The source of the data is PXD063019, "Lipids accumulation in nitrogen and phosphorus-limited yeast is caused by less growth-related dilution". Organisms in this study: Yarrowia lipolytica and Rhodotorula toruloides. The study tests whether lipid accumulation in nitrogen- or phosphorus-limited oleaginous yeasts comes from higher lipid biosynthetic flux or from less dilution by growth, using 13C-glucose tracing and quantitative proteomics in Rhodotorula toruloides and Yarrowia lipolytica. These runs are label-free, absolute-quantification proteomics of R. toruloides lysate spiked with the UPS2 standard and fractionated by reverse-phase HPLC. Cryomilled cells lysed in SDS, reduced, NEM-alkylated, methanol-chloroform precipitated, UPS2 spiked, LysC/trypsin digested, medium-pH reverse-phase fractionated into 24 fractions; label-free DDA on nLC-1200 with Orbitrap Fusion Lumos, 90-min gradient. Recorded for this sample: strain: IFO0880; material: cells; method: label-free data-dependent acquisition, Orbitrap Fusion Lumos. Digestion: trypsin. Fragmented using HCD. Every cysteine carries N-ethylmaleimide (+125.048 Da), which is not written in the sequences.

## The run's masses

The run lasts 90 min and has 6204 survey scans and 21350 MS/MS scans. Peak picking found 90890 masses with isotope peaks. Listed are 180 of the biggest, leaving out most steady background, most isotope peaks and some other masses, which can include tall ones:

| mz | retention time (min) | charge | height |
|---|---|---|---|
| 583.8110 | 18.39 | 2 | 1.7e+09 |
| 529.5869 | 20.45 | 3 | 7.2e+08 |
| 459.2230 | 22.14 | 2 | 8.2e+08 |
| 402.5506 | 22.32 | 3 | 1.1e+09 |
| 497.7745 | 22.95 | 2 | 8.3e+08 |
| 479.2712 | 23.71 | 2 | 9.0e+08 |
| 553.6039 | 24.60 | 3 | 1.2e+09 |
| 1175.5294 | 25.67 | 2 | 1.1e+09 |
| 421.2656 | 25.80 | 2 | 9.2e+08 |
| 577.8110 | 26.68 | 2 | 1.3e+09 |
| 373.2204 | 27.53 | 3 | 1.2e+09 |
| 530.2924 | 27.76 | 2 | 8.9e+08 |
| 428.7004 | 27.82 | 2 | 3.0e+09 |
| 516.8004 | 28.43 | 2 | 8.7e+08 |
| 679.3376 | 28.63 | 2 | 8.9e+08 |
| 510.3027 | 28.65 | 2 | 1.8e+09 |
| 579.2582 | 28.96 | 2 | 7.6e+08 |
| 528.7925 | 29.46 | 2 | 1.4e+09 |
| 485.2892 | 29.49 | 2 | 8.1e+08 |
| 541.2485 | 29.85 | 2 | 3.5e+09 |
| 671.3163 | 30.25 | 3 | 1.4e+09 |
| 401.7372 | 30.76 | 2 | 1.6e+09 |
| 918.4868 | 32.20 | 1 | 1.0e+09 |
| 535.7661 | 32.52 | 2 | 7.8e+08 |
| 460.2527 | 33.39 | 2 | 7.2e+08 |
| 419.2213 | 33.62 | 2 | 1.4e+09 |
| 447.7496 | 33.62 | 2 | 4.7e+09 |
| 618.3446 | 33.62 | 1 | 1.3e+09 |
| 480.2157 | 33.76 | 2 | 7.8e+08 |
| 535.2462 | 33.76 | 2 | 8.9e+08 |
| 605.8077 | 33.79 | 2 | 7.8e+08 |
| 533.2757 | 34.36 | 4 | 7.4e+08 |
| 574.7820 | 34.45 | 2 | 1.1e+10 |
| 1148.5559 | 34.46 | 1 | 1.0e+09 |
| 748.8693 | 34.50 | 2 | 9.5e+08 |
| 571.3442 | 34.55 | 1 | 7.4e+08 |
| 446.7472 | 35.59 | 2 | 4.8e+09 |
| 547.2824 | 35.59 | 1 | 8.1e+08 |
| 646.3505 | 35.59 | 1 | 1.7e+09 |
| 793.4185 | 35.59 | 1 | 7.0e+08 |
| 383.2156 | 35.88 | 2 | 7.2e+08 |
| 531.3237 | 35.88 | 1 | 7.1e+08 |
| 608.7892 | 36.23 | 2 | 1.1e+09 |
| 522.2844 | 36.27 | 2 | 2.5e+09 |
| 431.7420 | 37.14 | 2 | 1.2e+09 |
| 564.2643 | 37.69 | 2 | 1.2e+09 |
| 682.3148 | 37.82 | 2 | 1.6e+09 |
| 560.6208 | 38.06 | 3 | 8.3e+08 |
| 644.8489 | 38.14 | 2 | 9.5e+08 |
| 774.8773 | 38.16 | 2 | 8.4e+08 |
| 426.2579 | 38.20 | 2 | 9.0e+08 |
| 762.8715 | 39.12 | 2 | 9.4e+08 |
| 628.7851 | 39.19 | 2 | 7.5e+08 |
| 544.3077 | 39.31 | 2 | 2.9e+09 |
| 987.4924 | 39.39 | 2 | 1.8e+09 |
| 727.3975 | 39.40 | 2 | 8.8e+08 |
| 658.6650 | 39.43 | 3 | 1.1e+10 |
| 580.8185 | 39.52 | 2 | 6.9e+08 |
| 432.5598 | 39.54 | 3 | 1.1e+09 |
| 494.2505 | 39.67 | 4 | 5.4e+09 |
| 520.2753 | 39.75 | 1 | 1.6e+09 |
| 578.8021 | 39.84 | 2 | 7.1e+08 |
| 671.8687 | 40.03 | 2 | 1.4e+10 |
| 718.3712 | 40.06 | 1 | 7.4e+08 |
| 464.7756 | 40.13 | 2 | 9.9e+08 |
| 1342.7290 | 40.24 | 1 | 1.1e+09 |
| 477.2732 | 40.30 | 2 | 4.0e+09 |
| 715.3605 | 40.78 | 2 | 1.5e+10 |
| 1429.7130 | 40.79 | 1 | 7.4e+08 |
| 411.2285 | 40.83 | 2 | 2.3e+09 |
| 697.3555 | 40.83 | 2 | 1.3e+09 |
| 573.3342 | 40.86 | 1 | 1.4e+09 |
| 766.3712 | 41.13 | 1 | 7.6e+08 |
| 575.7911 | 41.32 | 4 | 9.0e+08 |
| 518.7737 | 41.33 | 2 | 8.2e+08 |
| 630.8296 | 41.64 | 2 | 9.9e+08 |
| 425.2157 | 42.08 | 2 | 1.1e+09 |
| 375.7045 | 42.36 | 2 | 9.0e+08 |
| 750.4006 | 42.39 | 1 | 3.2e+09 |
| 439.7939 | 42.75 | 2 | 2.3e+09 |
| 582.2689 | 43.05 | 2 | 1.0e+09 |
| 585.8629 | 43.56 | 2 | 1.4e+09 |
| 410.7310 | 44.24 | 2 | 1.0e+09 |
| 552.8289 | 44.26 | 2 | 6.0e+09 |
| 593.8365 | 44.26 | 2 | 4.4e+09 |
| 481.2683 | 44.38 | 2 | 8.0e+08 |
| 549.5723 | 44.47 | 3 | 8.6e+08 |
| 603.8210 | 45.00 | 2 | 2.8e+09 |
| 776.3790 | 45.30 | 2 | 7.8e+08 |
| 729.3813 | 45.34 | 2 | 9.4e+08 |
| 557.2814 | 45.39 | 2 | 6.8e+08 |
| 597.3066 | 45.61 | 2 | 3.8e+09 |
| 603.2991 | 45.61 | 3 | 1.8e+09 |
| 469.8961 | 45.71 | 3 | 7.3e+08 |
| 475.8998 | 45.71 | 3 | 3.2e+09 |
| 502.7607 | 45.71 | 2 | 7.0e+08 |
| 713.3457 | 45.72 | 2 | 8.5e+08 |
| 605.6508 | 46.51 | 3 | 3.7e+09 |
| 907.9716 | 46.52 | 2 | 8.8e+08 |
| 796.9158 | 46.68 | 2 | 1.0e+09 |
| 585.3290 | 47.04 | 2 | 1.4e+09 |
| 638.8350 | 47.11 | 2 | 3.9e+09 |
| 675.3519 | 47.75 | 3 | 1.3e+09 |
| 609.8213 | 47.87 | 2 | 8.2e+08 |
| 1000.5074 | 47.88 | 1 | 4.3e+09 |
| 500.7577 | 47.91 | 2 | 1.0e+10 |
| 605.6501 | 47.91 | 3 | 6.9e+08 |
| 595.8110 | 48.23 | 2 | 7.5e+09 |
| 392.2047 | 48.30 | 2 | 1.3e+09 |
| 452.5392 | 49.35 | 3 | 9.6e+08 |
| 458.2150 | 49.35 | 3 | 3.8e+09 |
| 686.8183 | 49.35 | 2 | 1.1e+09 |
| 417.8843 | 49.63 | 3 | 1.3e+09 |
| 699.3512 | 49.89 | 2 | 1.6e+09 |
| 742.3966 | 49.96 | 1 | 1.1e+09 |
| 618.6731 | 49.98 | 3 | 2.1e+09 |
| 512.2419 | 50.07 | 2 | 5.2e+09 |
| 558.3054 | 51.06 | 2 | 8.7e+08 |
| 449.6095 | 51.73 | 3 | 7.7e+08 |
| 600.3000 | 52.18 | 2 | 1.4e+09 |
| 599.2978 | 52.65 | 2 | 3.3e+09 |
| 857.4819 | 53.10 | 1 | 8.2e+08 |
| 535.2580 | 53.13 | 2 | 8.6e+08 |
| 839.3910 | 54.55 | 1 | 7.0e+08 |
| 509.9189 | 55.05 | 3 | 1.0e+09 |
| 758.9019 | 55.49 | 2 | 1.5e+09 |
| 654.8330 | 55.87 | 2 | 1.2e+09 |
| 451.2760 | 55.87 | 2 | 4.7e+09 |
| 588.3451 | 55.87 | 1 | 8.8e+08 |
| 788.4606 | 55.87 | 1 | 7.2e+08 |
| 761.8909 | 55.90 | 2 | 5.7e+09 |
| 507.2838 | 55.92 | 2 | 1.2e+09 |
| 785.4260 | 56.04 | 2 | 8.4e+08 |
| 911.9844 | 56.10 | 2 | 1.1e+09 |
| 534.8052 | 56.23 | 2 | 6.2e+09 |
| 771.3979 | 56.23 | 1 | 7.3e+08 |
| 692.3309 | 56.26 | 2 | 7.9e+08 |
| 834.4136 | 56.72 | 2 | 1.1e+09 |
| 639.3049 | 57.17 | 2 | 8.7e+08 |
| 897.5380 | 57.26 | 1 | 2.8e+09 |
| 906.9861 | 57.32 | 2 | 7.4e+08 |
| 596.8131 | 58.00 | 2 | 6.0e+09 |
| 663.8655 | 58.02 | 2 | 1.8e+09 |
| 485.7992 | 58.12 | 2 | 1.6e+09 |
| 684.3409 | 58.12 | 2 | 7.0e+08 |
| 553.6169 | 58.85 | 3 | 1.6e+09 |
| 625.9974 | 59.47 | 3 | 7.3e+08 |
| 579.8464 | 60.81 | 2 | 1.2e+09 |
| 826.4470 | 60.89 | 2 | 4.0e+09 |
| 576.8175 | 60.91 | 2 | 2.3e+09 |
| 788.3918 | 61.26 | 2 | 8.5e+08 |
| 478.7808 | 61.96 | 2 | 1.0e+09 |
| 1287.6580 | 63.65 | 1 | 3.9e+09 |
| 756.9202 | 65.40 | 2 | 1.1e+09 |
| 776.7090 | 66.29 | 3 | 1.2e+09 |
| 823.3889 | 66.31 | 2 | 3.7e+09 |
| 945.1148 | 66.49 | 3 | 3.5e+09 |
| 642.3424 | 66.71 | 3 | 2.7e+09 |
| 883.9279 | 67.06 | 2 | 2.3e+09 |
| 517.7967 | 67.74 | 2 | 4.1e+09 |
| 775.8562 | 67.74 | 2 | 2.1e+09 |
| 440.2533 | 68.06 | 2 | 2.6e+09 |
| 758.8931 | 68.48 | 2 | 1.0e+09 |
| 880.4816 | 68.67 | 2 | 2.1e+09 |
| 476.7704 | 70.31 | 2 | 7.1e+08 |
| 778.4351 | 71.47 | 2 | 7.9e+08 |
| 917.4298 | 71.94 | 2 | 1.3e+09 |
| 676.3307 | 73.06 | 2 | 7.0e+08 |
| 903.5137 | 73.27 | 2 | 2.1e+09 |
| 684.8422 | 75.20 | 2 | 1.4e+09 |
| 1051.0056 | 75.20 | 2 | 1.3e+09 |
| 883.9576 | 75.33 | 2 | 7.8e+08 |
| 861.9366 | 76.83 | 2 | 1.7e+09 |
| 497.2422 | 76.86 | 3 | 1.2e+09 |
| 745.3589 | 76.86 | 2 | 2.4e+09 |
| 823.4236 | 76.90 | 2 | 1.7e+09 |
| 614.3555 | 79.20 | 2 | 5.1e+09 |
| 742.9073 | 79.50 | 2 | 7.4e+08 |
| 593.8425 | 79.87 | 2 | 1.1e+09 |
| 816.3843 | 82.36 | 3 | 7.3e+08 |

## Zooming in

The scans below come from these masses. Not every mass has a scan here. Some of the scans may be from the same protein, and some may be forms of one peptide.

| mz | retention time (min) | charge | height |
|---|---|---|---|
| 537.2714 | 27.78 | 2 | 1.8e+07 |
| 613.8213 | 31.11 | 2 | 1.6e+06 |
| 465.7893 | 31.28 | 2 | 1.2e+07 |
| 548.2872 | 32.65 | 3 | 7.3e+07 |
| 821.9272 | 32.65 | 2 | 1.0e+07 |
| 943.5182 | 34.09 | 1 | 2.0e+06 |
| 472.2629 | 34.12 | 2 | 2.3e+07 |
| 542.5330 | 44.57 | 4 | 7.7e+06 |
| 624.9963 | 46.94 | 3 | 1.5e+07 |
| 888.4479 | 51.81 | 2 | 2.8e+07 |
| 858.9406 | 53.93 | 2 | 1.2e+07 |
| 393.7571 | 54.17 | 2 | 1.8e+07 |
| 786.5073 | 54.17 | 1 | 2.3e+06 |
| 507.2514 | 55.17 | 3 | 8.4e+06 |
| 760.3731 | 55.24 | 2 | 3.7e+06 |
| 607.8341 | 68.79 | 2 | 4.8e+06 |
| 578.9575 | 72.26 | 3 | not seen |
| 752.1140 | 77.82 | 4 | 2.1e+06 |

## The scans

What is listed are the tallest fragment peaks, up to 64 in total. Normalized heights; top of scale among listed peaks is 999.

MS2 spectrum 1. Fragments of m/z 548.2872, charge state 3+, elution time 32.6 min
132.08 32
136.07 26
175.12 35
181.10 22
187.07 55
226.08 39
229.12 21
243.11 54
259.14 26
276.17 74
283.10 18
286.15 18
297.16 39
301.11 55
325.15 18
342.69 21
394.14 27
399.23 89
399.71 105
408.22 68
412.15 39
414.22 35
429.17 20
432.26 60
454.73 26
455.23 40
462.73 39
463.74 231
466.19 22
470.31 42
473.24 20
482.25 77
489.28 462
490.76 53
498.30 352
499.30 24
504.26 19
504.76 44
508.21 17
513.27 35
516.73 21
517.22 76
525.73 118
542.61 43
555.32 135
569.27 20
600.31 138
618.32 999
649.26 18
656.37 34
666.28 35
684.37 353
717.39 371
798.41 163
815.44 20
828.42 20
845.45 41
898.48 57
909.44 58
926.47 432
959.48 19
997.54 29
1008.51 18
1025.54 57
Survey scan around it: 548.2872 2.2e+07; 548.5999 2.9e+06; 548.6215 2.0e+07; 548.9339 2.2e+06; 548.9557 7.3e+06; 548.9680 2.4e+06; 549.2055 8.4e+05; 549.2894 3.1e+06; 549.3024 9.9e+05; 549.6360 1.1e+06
First choice: RELVGENQVEGGVTR
ID confidence: almost certain
Source protein: RNA binding protein (AAT19DRAFT_12557, A0A2T0AGK1)
Assignments:
m/z 175.12: y1
m/z 276.17: y2
m/z 432.26: y4
m/z 489.28: y5
m/z 618.32: y6
m/z 717.39: y7
m/z 845.45: y8
m/z 959.48: y9
m/z 399.23: b3
m/z 498.30: b4
m/z 555.32: b5
m/z 684.37: b6
m/z 342.69: b6++
m/z 798.41: b7
m/z 399.71: b7++
m/z 926.47: b8
m/z 463.74: b8++
m/z 1025.54: b9
m/z 513.27: b9++
m/z 259.14: y2-NH3
m/z 600.31: y6-H2O
m/z 828.42: y8-NH3
m/z 414.22: y8-H2O++
m/z 909.44: b8-NH3
m/z 454.73: b8-H2O++
m/z 455.23: b8-NH3++
m/z 1008.51: b9-NH3
m/z 504.26: b9-H2O++
m/z 504.76: b9-NH3++
m/z 470.31: a4
m/z 656.37: a6
m/z 898.48: a8
m/z 997.54: a9
m/z 542.61: precursor-NH3+++
m/z 187.07: internal GE
m/z 229.12: internal VE
m/z 243.11: internal NQ
m/z 283.10: internal GEN-H2O
m/z 301.11: internal GEN
m/z 429.17: internal GENQ

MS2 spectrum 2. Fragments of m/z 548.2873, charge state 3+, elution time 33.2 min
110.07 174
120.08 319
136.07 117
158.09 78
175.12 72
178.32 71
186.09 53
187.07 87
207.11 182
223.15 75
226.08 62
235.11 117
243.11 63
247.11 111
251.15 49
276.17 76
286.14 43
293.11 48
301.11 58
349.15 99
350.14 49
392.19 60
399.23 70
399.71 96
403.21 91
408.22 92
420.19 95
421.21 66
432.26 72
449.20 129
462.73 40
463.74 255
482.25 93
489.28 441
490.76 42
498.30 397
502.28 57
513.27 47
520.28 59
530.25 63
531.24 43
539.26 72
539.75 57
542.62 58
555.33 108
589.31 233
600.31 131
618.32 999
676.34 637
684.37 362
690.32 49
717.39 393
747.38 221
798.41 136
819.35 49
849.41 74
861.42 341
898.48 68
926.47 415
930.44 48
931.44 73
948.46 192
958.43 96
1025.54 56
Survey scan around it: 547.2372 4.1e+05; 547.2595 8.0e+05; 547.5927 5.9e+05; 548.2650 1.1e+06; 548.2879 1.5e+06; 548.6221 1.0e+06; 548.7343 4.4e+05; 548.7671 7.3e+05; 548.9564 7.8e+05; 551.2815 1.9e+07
The same precursor as scan 1. Recurring here: scan 1's b9, b9++, y1, y2, y4, y5, y6 and y7.
First choice: RELVGENQVEGGVTR
ID confidence: almost certain
Source protein: RNA binding protein (AAT19DRAFT_12557, A0A2T0AGK1)
Assignments:
m/z 175.12: y1
m/z 276.17: y2
m/z 432.26: y4
m/z 489.28: y5
m/z 618.32: y6
m/z 717.39: y7
m/z 399.23: b3
m/z 498.30: b4
m/z 555.33: b5
m/z 684.37: b6
m/z 798.41: b7
m/z 399.71: b7++
m/z 926.47: b8
m/z 463.74: b8++
m/z 1025.54: b9
m/z 513.27: b9++
m/z 158.09: y1-NH3
m/z 600.31: y6-H2O
m/z 898.48: a8
m/z 187.07: internal GE
m/z 243.11: internal NQ
m/z 286.14: internal VGE
m/z 301.11: internal GEN

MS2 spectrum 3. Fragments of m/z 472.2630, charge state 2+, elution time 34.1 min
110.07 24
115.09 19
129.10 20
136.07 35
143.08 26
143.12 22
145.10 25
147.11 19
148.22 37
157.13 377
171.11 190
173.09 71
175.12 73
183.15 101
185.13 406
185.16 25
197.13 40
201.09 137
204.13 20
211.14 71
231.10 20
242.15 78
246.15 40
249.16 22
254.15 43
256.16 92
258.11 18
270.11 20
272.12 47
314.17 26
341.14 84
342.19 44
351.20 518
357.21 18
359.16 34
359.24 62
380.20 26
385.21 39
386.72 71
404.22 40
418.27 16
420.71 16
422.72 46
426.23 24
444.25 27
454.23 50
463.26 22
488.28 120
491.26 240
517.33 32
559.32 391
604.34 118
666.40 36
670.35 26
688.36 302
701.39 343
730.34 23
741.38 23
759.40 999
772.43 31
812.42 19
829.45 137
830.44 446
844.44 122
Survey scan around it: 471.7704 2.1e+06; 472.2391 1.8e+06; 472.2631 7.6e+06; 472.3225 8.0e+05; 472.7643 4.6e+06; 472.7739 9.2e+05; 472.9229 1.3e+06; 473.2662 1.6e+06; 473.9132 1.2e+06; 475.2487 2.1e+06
First choice: LAAEAELAR
ID confidence: almost certain
Source protein: BY PROTMAP: gi|472585609|gb|EMS23160.1| regulatory protein Ral2 [Rhodosporidium toruloides NP11] gi|647400705|emb|CDR46396.1| RHTO0S12e04038g1_1 [Rhodosporidium toruloides] (FGENESH: predicted gene_14.99, A0A0K3CNW6)
Assignments:
m/z 175.12: y1
m/z 246.15: y2
m/z 359.24: y3
m/z 488.28: y4
m/z 559.32: y5
m/z 688.36: y6
m/z 759.40: y7
m/z 380.20: y7++
m/z 830.44: y8
m/z 185.13: b2
m/z 256.16: b3
m/z 385.21: b4
m/z 670.35: y6-H2O
m/z 741.38: y7-H2O
m/z 812.42: y8-H2O
m/z 157.13: a2
m/z 357.21: a4
m/z 463.26: precursor-H2O++
m/z 115.09: internal AA-CO
m/z 143.08: internal AA
m/z 173.09: internal AE-CO
m/z 201.09: internal AE
m/z 272.12: internal AAE
m/z 314.17: internal AEL
Likely interfering peptide: LGAPLSSAAR/2 at m/z 471.77, with b2 171.11, b3 242.15, y4 404.22, y5 491.26, y6 604.34, y7 701.39, y8 772.43, y9 829.45

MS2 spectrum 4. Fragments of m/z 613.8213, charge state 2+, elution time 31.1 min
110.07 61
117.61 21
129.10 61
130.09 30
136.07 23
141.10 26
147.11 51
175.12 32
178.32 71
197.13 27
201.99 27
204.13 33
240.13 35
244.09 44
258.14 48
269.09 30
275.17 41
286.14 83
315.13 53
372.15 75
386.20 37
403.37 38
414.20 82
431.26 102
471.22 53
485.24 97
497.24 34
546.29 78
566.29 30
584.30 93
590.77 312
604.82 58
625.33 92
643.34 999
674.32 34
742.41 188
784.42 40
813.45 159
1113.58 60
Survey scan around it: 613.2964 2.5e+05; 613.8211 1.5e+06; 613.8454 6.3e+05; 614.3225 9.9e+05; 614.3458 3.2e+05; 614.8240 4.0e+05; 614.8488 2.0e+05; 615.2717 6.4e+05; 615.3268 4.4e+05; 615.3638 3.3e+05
First choice: LGDQAVPN[+0.9840]GVQK
ID confidence: almost certain
Source protein: FGENESH: predicted gene_9.268 protein (FGENESH: predicted gene_9.268, A0A0K3CPE4)
Assignments:
m/z 147.11: y1
m/z 275.17: y2
m/z 431.26: y4
m/z 546.29: y5
m/z 643.34: y6
m/z 742.41: y7
m/z 813.45: y8
m/z 286.14: b3
m/z 414.20: b4
m/z 485.24: b5
m/z 584.30: b6
m/z 129.10: y1-H2O
m/z 130.09: y1-NH3
m/z 566.29: b6-H2O
m/z 258.14: a3
m/z 386.20: a4
m/z 604.82: precursor-H2O++
m/z 197.13: internal VP
m/z 244.09: internal DQ
m/z 372.15: internal GDQA
m/z 497.24: internal PN[+0.9840]GVQ

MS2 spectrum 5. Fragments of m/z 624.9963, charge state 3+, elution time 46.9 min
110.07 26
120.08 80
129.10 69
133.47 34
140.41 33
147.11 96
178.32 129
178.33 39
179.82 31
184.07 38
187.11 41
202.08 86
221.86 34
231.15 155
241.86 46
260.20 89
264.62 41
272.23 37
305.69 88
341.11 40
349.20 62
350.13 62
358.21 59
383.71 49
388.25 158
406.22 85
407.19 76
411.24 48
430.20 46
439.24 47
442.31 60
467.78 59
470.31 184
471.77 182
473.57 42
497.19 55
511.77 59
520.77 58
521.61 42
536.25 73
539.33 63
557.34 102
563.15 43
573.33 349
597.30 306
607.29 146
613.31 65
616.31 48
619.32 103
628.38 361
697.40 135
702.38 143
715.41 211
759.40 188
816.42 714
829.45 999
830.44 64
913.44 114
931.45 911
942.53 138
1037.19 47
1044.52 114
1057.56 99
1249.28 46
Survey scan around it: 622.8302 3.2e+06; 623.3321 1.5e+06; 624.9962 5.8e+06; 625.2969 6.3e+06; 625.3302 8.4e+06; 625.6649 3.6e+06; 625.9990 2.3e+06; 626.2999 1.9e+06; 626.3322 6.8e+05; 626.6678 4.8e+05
First choice: RLSISASNLDGGEGQGALK
ID confidence: almost certain
Source protein: Conserved oligomeric Golgi complex subunit 8 (FGENESH: predicted gene_17.102, A0A0K3CQW9)
Assignments:
m/z 147.11: y1
m/z 260.20: y2
m/z 388.25: y4
m/z 573.33: y6
m/z 702.38: y7
m/z 759.40: y8
m/z 816.42: y9
m/z 931.45: y10
m/z 1044.52: y11
m/z 470.31: b4
m/z 557.34: b5
m/z 628.38: b6
m/z 715.41: b7
m/z 358.21: b7++
m/z 829.45: b8
m/z 942.53: b9
m/z 471.77: b9++
m/z 1057.56: b10
m/z 129.10: y1-H2O
m/z 913.44: y10-H2O
m/z 539.33: b5-H2O
m/z 305.69: b6-H2O++
m/z 697.40: b7-H2O
m/z 349.20: b7-H2O++
m/z 406.22: b8-H2O++
m/z 520.77: b10-NH3++
m/z 442.31: a4
m/z 619.32: precursor-NH3+++
m/z 184.07: internal SN-H2O
m/z 202.08: internal SN

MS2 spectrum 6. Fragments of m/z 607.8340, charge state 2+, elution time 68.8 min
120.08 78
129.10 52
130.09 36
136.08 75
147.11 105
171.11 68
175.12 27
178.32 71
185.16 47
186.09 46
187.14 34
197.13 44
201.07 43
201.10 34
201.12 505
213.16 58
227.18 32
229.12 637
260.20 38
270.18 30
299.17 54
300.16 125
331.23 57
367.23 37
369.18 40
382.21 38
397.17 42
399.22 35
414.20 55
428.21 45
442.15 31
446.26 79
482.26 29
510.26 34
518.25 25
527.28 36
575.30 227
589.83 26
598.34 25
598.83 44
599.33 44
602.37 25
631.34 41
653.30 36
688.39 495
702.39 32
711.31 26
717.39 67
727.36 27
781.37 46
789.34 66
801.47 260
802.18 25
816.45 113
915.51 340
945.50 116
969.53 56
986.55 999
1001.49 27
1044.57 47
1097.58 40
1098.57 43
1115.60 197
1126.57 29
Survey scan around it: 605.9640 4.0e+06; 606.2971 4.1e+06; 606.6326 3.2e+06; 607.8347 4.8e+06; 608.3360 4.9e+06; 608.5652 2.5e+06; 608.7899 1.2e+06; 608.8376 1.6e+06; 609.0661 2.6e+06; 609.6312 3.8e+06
First choice: VEANLLEDALK
ID confidence: almost certain
Source protein: FAD binding domain-domain containing protein (AAT19DRAFT_12822, A0A2T0ACS2)
Assignments:
m/z 147.11: y1
m/z 260.20: y2
m/z 331.23: y3
m/z 446.26: y4
m/z 575.30: y5
m/z 688.39: y6
m/z 801.47: y7
m/z 915.51: y8
m/z 986.55: y9
m/z 1115.60: y10
m/z 229.12: b2
m/z 300.16: b3
m/z 414.20: b4
m/z 527.28: b5
m/z 129.10: y1-H2O
m/z 130.09: y1-NH3
m/z 969.53: y9-NH3
m/z 1097.58: y10-H2O
m/z 1098.57: y10-NH3
m/z 397.17: b4-NH3
m/z 510.26: b5-NH3
m/z 201.12: a2
m/z 598.83: precursor-H2O++
m/z 186.09: internal AN
m/z 227.18: internal LL
m/z 299.17: internal ANL
m/z 428.21: internal EANL
m/z 599.33: precursor-H2O++ 13C

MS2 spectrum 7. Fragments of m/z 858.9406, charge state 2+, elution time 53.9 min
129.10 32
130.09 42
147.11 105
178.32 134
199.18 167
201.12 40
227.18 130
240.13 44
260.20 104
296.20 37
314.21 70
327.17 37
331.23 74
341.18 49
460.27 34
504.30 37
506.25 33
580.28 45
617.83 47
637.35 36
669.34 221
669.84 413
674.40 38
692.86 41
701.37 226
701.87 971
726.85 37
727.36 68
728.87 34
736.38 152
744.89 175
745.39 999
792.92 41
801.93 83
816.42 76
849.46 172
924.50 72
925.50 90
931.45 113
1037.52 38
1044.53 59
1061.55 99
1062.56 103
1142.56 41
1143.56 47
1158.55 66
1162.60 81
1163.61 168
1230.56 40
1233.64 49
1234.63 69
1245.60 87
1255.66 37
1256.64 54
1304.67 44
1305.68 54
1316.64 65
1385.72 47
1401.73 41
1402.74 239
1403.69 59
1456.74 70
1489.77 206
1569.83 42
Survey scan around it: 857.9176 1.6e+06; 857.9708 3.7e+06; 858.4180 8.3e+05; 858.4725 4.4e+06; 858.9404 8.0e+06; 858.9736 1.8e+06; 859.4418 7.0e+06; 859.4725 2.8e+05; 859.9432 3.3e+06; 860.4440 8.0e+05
Compared with scan 5, the neutral mass is about 156.10 Da lighter. Recurring here: scan 5's y1, y2, y9, y10 and y11. Moved by the same mass: that scan's b4 to 314.21 (b3 here).
First choice: LSISASNLDGGEGQGALK
ID confidence: highly likely
Source protein: Conserved oligomeric Golgi complex subunit 8 (FGENESH: predicted gene_17.102, A0A0K3CQW9)
Assignments:
m/z 147.11: y1
m/z 260.20: y2
m/z 331.23: y3
m/z 816.42: y9
m/z 931.45: y10
m/z 1044.53: y11
m/z 1245.60: y13
m/z 1316.64: y14
m/z 1403.69: y15
m/z 201.12: b2
m/z 314.21: b3
m/z 129.10: y1-H2O
m/z 130.09: y1-NH3
m/z 296.20: b3-H2O

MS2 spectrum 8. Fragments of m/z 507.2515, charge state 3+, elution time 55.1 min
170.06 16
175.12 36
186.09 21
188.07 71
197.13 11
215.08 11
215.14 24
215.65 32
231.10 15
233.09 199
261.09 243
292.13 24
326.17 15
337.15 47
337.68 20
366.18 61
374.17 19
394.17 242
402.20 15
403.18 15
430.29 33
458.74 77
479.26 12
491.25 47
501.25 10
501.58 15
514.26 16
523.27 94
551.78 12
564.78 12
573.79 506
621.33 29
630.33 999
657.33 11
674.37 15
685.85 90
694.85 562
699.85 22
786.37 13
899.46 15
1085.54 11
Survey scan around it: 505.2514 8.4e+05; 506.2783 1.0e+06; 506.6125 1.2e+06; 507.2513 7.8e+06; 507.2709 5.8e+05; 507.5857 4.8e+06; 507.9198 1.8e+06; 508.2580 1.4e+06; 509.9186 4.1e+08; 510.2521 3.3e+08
First choice: MEITELEEDVRR
ID confidence: almost certain
Source protein: BY PROTMAP: gi|472586348|gb|EMS23876.1| Dynamitin subunit 2 [Rhodosporidium toruloides NP11] gi|647397564|emb|CDR40685.1| RHTO0S05e06238g1_1 [Rhodosporidium toruloides] (FGENESH: predicted gene_12.114, A0A0K3CM90)
Assignments:
m/z 175.12: y1
m/z 430.29: y3
m/z 215.65: y3++
m/z 337.68: y5++
m/z 402.20: y6++
m/z 458.74: y7++
m/z 523.27: y8++
m/z 573.79: y9++
m/z 630.33: y10++
m/z 694.85: y11++
m/z 261.09: b2
m/z 374.17: b3
m/z 657.33: y5-NH3
m/z 786.37: y6-NH3
m/z 899.46: y7-NH3
m/z 514.26: y8-H2O++
m/z 564.78: y9-H2O++
m/z 621.33: y10-H2O++
m/z 685.85: y11-H2O++
m/z 233.09: a2
m/z 501.25: precursor-H2O+++
m/z 501.58: precursor-NH3+++
m/z 197.13: internal IT-H2O
m/z 215.14: internal IT
m/z 231.10: internal TE

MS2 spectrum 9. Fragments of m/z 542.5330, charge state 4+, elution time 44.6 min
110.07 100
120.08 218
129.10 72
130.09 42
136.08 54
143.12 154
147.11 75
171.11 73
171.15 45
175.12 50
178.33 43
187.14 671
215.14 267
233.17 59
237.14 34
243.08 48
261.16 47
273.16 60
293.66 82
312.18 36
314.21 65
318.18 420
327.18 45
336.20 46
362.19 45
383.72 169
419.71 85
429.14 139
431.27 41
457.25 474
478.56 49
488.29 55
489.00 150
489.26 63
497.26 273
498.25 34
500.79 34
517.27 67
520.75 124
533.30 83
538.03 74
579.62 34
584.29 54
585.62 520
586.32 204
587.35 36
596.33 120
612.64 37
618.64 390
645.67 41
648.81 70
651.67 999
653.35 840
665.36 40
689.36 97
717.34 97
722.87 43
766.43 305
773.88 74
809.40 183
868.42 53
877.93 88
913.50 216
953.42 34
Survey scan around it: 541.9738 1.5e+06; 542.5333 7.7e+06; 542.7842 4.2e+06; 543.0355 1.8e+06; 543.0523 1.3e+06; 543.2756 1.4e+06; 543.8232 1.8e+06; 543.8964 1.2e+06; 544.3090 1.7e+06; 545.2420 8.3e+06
First choice: TLVVHALHETLDDHPEAAAK
ID confidence: almost certain
Source protein: BY PROTMAP: gi|472585609|gb|EMS23160.1| regulatory protein Ral2 [Rhodosporidium toruloides NP11] gi|647400705|emb|CDR46396.1| RHTO0S12e04038g1_1 [Rhodosporidium toruloides] (FGENESH: predicted gene_14.99, A0A0K3CNW6)
Assignments:
m/z 147.11: y1
m/z 586.32: y6
m/z 293.66: y6++
m/z 362.19: y7++
m/z 419.71: y8++
m/z 953.42: y9
m/z 584.29: y11++
m/z 648.81: y12++
m/z 717.34: y13++
m/z 478.56: y13+++
m/z 773.88: y14++
m/z 809.40: y15++
m/z 877.93: y16++
m/z 585.62: y16+++
m/z 618.64: y17+++
m/z 651.67: y18+++
m/z 489.00: y18++++
m/z 689.36: y19+++
m/z 517.27: y19++++
m/z 215.14: b2
m/z 314.21: b3
m/z 500.79: b9++
m/z 665.36: b12++
m/z 722.87: b13++
m/z 129.10: y1-H2O
m/z 130.09: y1-NH3
m/z 187.14: a2
m/z 538.03: precursor-H2O++++
m/z 237.14: internal VH
m/z 336.20: internal VVH
m/z 110.07: Imm-H
m/z 489.26: y18++++ 13C

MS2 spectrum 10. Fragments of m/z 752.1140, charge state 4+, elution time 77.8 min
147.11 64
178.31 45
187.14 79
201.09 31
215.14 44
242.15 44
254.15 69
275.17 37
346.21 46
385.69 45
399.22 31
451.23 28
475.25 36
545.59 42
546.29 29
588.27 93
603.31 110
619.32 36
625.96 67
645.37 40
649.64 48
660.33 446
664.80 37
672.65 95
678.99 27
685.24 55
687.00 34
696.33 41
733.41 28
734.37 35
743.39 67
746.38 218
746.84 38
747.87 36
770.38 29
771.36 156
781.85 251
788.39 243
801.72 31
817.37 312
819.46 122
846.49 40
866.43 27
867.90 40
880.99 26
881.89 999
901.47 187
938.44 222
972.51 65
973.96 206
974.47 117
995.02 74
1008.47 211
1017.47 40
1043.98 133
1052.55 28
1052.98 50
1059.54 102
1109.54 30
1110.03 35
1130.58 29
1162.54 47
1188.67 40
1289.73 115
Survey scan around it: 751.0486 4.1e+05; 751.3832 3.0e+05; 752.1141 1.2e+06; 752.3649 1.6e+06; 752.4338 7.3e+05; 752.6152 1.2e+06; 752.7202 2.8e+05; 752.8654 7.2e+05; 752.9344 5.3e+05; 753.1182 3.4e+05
First choice: AYSHIRPWDDSYAAELASALQGGAEAQK
ID confidence: almost certain
Source protein: BY PROTMAP: gi|472581542|gb|EMS19276.1| DDHD domain containing protein [Rhodosporidium toruloides NP11] gi|647397005|emb|CDR39772.1| RHTO0S04e09120g1_1 [Rhodosporidium toruloides] (FGENESH: predicted gene_1.368, A0A0K3C754)
Assignments:
m/z 147.11: y1
m/z 275.17: y2
m/z 346.21: y3
m/z 475.25: y4
m/z 546.29: y5
m/z 603.31: y6
m/z 660.33: y7
m/z 788.39: y8
m/z 901.47: y9
m/z 451.23: y9++
m/z 972.51: y10
m/z 1059.54: y11
m/z 1130.58: y12
m/z 664.80: b11++
m/z 781.85: b13++
m/z 817.37: b14++
m/z 881.89: b15++
m/z 588.27: b15+++
m/z 938.44: b16++
m/z 625.96: b16+++
m/z 973.96: b17++
m/z 649.64: b17+++
m/z 1017.47: b18++
m/z 1052.98: b19++
m/z 1109.54: b20++
m/z 801.72: b22+++
m/z 770.38: y8-H2O
m/z 771.36: y8-NH3
m/z 385.69: y8-H2O++
m/z 1008.47: b18-H2O++
m/z 1043.98: b19-H2O++
m/z 201.09: internal AE
m/z 242.15: internal LQ

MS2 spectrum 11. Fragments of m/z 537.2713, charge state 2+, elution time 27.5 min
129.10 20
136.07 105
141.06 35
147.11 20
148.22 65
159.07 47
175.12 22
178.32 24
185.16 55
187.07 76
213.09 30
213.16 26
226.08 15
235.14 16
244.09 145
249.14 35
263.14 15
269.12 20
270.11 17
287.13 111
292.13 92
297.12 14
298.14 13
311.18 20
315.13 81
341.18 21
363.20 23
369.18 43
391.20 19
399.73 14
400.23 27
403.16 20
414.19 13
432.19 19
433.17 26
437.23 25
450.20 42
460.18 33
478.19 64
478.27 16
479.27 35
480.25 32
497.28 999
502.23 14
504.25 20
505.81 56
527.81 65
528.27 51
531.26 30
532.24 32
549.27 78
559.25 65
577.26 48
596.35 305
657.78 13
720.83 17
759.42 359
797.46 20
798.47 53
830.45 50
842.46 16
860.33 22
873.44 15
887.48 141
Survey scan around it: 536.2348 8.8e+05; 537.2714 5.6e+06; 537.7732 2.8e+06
First choice: GEGAYVPPGAR
ID confidence: almost certain
Source protein: BY PROTMAP: gi|472587559|gb|EMS25055.1| Pab1 binding protein [Rhodosporidium toruloides NP11] gi|647398607|emb|CDR42659.1| RHTO0S07e02674g1_1 [Rhodosporidium toruloides] (FGENESH: predicted gene_7.56, A0A0K3CH13)
Assignments:
m/z 175.12: y1
m/z 400.23: y4
m/z 497.28: y5
m/z 249.14: y5++
m/z 596.35: y6
m/z 759.42: y7
m/z 830.45: y8
m/z 887.48: y9
m/z 187.07: b2
m/z 244.09: b3
m/z 315.13: b4
m/z 478.19: b5
m/z 577.26: b6
m/z 480.25: y5-NH3
m/z 226.08: b3-H2O
m/z 297.12: b4-H2O
m/z 460.18: b5-H2O
m/z 559.25: b6-H2O
m/z 159.07: a2
m/z 287.13: a4
m/z 450.20: a5
m/z 549.27: a6
m/z 528.27: precursor-H2O++
m/z 235.14: internal YV-CO
m/z 263.14: internal YV
m/z 292.13: internal GAY
m/z 391.20: internal GAYV
m/z 136.07: Imm-Y

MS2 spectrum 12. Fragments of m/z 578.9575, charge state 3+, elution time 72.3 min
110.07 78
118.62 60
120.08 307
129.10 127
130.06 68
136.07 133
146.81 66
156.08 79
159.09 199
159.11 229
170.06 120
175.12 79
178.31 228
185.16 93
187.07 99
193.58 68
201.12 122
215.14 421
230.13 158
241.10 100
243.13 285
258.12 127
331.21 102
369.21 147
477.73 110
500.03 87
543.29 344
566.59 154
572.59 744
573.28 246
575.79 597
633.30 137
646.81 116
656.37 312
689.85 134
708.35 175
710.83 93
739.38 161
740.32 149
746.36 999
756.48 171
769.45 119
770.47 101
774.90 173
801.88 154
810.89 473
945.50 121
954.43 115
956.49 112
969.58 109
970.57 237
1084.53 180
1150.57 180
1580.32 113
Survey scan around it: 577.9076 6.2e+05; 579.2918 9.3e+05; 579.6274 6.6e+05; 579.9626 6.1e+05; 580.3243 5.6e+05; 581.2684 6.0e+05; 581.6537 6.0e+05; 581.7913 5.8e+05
First choice: WAVIDPVTIHCAER
ID confidence: almost certain
Source protein: FAD binding domain-domain containing protein (AAT19DRAFT_12822, A0A2T0ACS2)
Assignments:
m/z 175.12: y1
m/z 740.32: y5
m/z 954.43: y7
m/z 477.73: y7++
m/z 1150.57: y9
m/z 575.79: y9++
m/z 633.30: y10++
m/z 689.85: y11++
m/z 739.38: y12++
m/z 774.90: y13++
m/z 258.12: b2
m/z 230.13: a2
m/z 573.28: precursor-NH3+++
m/z 110.07: Imm-H
m/z 159.09: Imm-W

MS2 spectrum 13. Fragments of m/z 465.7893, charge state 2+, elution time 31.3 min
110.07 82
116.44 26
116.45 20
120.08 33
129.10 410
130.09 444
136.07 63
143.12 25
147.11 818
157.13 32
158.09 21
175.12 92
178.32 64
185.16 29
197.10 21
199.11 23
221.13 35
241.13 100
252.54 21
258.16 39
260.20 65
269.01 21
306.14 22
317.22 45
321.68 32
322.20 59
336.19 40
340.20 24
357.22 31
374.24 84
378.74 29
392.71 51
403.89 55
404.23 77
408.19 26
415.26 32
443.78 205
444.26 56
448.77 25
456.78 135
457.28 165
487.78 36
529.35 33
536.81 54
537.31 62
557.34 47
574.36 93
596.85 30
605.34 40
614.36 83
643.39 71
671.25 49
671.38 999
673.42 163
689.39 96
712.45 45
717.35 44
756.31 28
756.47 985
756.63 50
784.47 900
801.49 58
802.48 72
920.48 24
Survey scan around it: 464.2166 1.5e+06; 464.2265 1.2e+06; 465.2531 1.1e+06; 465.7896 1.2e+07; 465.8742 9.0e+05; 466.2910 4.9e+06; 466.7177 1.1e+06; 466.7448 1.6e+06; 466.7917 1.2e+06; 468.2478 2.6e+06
First choice: TRVSLGGIK
ID confidence: almost certain
Source protein: Uncharacterized protein (FGENESH: predicted gene_7.525, A0A0K3CF08)
Assignments:
m/z 147.11: y1
m/z 260.20: y2
m/z 317.22: y3
m/z 374.24: y4
m/z 574.36: y6
m/z 673.42: y7
m/z 415.26: y8++
m/z 258.16: b2
m/z 357.22: b3
m/z 444.26: b4
m/z 557.34: b5
m/z 614.36: b6
m/z 671.38: b7
m/z 336.19: b7++
m/z 784.47: b8
m/z 129.10: y1-H2O
m/z 130.09: y1-NH3
m/z 241.13: b2-NH3
m/z 340.20: b3-NH3
m/z 643.39: a7
m/z 756.47: a8
m/z 456.78: precursor-H2O++
m/z 457.28: precursor-NH3++

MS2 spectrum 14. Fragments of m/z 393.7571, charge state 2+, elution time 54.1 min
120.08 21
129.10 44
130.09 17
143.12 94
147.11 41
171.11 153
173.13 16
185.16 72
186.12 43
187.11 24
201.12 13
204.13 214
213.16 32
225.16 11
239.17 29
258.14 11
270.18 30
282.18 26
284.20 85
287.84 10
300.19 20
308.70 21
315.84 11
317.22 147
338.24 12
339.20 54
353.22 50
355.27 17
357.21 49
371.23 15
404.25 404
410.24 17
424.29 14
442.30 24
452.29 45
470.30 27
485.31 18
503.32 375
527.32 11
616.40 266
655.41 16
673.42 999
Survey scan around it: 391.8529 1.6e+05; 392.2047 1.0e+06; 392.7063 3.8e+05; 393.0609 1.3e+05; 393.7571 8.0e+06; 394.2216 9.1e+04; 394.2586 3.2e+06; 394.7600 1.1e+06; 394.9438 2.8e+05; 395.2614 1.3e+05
First choice: LGLVSLGK
ID confidence: almost certain
Source protein: RNA binding protein (AAT19DRAFT_12557, A0A2T0AGK1)
Assignments:
m/z 147.11: y1
m/z 204.13: y2
m/z 317.22: y3
m/z 404.25: y4
m/z 503.32: y5
m/z 616.40: y6
m/z 308.70: y6++
m/z 673.42: y7
m/z 171.11: b2
m/z 284.20: b3
m/z 470.30: b5
m/z 129.10: y1-H2O
m/z 130.09: y1-NH3
m/z 186.12: y2-H2O
m/z 187.11: y2-NH3
m/z 300.19: y3-NH3
m/z 485.31: y5-H2O
m/z 655.41: y7-H2O
m/z 452.29: b5-H2O
m/z 143.12: a2
m/z 442.30: a5
m/z 173.13: internal SL-CO
m/z 185.16: internal LV-CO
m/z 201.12: internal SL
m/z 213.16: internal LV
m/z 258.14: internal SLG
m/z 270.18: internal GLV
m/z 357.21: internal GLVS

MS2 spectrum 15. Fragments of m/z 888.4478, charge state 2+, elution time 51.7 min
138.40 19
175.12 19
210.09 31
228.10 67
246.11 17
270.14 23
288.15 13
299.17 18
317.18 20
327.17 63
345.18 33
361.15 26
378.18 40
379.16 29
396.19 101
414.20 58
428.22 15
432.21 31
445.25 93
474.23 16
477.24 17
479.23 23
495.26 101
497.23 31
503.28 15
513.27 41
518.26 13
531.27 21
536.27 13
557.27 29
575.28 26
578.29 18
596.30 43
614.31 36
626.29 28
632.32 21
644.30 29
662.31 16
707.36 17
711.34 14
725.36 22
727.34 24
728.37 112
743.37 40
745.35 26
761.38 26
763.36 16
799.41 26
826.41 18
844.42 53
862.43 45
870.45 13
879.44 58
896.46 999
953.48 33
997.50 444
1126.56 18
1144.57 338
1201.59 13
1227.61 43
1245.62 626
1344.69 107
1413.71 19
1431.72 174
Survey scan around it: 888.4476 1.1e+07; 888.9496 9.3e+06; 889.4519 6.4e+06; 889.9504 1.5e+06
First choice: GSTVSVTFTPAPADQAAR
ID confidence: almost certain
Source protein: BY PROTMAP: gi|472585609|gb|EMS23160.1| regulatory protein Ral2 [Rhodosporidium toruloides NP11] gi|647400705|emb|CDR46396.1| RHTO0S12e04038g1_1 [Rhodosporidium toruloides] (FGENESH: predicted gene_14.99, A0A0K3CNW6)
Assignments:
m/z 175.12: y1
m/z 445.25: y4
m/z 728.37: y7
m/z 799.41: y8
m/z 896.46: y9
m/z 997.50: y10
m/z 1144.57: y11
m/z 1245.62: y12
m/z 1344.69: y13
m/z 1431.72: y14
m/z 246.11: b3
m/z 345.18: b4
m/z 432.21: b5
m/z 531.27: b6
m/z 632.32: b7
m/z 711.34: y7-NH3
m/z 1126.56: y11-H2O
m/z 1227.61: y12-H2O
m/z 1413.71: y14-H2O
m/z 707.36: y14-H2O++
m/z 228.10: b3-H2O
m/z 327.17: b4-H2O
m/z 414.20: b5-H2O
m/z 513.27: b6-H2O
m/z 614.31: b7-H2O
m/z 761.38: b8-H2O
m/z 862.43: b9-H2O
m/z 317.18: a4
m/z 503.28: a6
m/z 879.44: precursor-H2O++
m/z 270.14: internal TPA
m/z 288.15: internal STV

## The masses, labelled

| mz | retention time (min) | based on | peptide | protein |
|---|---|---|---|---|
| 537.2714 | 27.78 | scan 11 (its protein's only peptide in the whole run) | GEGAYVPPGAR | BY PROTMAP: gi|472587559|gb|EMS25055.1| Pab1 binding protein [Rhodosporidium toruloides NP11] gi|647398607|emb|CDR42659.1| RHTO0S07e02674g1_1 [Rhodosporidium toruloides] (A0A0K3CH13) (rests on one peptide) |
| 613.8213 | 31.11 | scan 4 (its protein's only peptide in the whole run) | LGDQAVPN[+0.9840]GVQK | FGENESH: predicted gene_9.268 protein (A0A0K3CPE4) (rests on one peptide) |
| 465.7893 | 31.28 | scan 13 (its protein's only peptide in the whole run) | TRVSLGGIK | Uncharacterized protein (A0A0K3CF08) (rests on one peptide) |
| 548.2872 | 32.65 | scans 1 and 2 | RELVGENQVEGGVTR | RNA binding protein (A0A2T0AGK1) |
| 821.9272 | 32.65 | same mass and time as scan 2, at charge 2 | RELVGENQVEGGVTR | RNA binding protein (A0A2T0AGK1) |
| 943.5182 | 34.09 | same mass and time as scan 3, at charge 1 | LAAEAELAR | BY PROTMAP: gi|472585609|gb|EMS23160.1| regulatory protein Ral2 [Rhodosporidium toruloides NP11] gi|647400705|emb|CDR46396.1| RHTO0S12e04038g1_1 [Rhodosporidium toruloides] (A0A0K3CNW6) |
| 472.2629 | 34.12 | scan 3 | LAAEAELAR | BY PROTMAP: gi|472585609|gb|EMS23160.1| regulatory protein Ral2 [Rhodosporidium toruloides NP11] gi|647400705|emb|CDR46396.1| RHTO0S12e04038g1_1 [Rhodosporidium toruloides] (A0A0K3CNW6) |
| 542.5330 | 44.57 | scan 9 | TLVVHALHETLDDHPEAAAK | BY PROTMAP: gi|472585609|gb|EMS23160.1| regulatory protein Ral2 [Rhodosporidium toruloides NP11] gi|647400705|emb|CDR46396.1| RHTO0S12e04038g1_1 [Rhodosporidium toruloides] (A0A0K3CNW6) |
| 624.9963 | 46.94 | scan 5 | RLSISASNLDGGEGQGALK | Conserved oligomeric Golgi complex subunit 8 (A0A0K3CQW9) |
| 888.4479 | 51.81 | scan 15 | GSTVSVTFTPAPADQAAR | BY PROTMAP: gi|472585609|gb|EMS23160.1| regulatory protein Ral2 [Rhodosporidium toruloides NP11] gi|647400705|emb|CDR46396.1| RHTO0S12e04038g1_1 [Rhodosporidium toruloides] (A0A0K3CNW6) |
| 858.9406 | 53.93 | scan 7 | LSISASNLDGGEGQGALK | Conserved oligomeric Golgi complex subunit 8 (A0A0K3CQW9) |
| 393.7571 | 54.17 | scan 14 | LGLVSLGK | RNA binding protein (A0A2T0AGK1) |
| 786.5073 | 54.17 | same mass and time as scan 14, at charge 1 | LGLVSLGK | RNA binding protein (A0A2T0AGK1) |
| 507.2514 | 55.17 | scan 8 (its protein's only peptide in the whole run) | MEITELEEDVRR | BY PROTMAP: gi|472586348|gb|EMS23876.1| Dynamitin subunit 2 [Rhodosporidium toruloides NP11] gi|647397564|emb|CDR40685.1| RHTO0S05e06238g1_1 [Rhodosporidium toruloides] (A0A0K3CM90) (rests on one peptide) |
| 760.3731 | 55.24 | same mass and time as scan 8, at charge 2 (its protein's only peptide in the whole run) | MEITELEEDVRR | BY PROTMAP: gi|472586348|gb|EMS23876.1| Dynamitin subunit 2 [Rhodosporidium toruloides NP11] gi|647397564|emb|CDR40685.1| RHTO0S05e06238g1_1 [Rhodosporidium toruloides] (A0A0K3CM90) (rests on one peptide) |
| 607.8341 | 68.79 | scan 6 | VEANLLEDALK | FAD binding domain-domain containing protein (A0A2T0ACS2) |
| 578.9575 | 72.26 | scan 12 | WAVIDPVTIHCAER | FAD binding domain-domain containing protein (A0A2T0ACS2) |
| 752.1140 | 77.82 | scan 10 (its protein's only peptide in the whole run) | AYSHIRPWDDSYAAELASALQGGAEAQK | BY PROTMAP: gi|472581542|gb|EMS19276.1| DDHD domain containing protein [Rhodosporidium toruloides NP11] gi|647397005|emb|CDR39772.1| RHTO0S04e09120g1_1 [Rhodosporidium toruloides] (A0A0K3C754) (rests on one peptide) |

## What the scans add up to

- Scans 1, 2 and 14: 2 peptides of RNA binding protein (AAT19DRAFT_12557, A0A2T0AGK1). These scans cover residues 305-312 and 765-779 of its 1041 residues.
- Scans 3, 9 and 15: 3 peptides of BY PROTMAP: gi|472585609|gb|EMS23160.1| regulatory protein Ral2 [Rhodosporidium toruloides NP11] gi|647400705|emb|CDR46396.1| RHTO0S12e04038g1_1 [Rhodosporidium toruloides] (FGENESH: predicted gene_14.99, A0A0K3CNW6). These scans cover residues 586-605, 846-854 and 867-884 of its 1018 residues.
- Scans 5 and 7: 2 peptides of Conserved oligomeric Golgi complex subunit 8 (FGENESH: predicted gene_17.102, A0A0K3CQW9). These scans cover residues 243-261 of its 871 residues.
- Scans 6 and 12: 2 peptides of FAD binding domain-domain containing protein (AAT19DRAFT_12822, A0A2T0ACS2). These scans cover residues 135-145 and 575-588 of its 707 residues.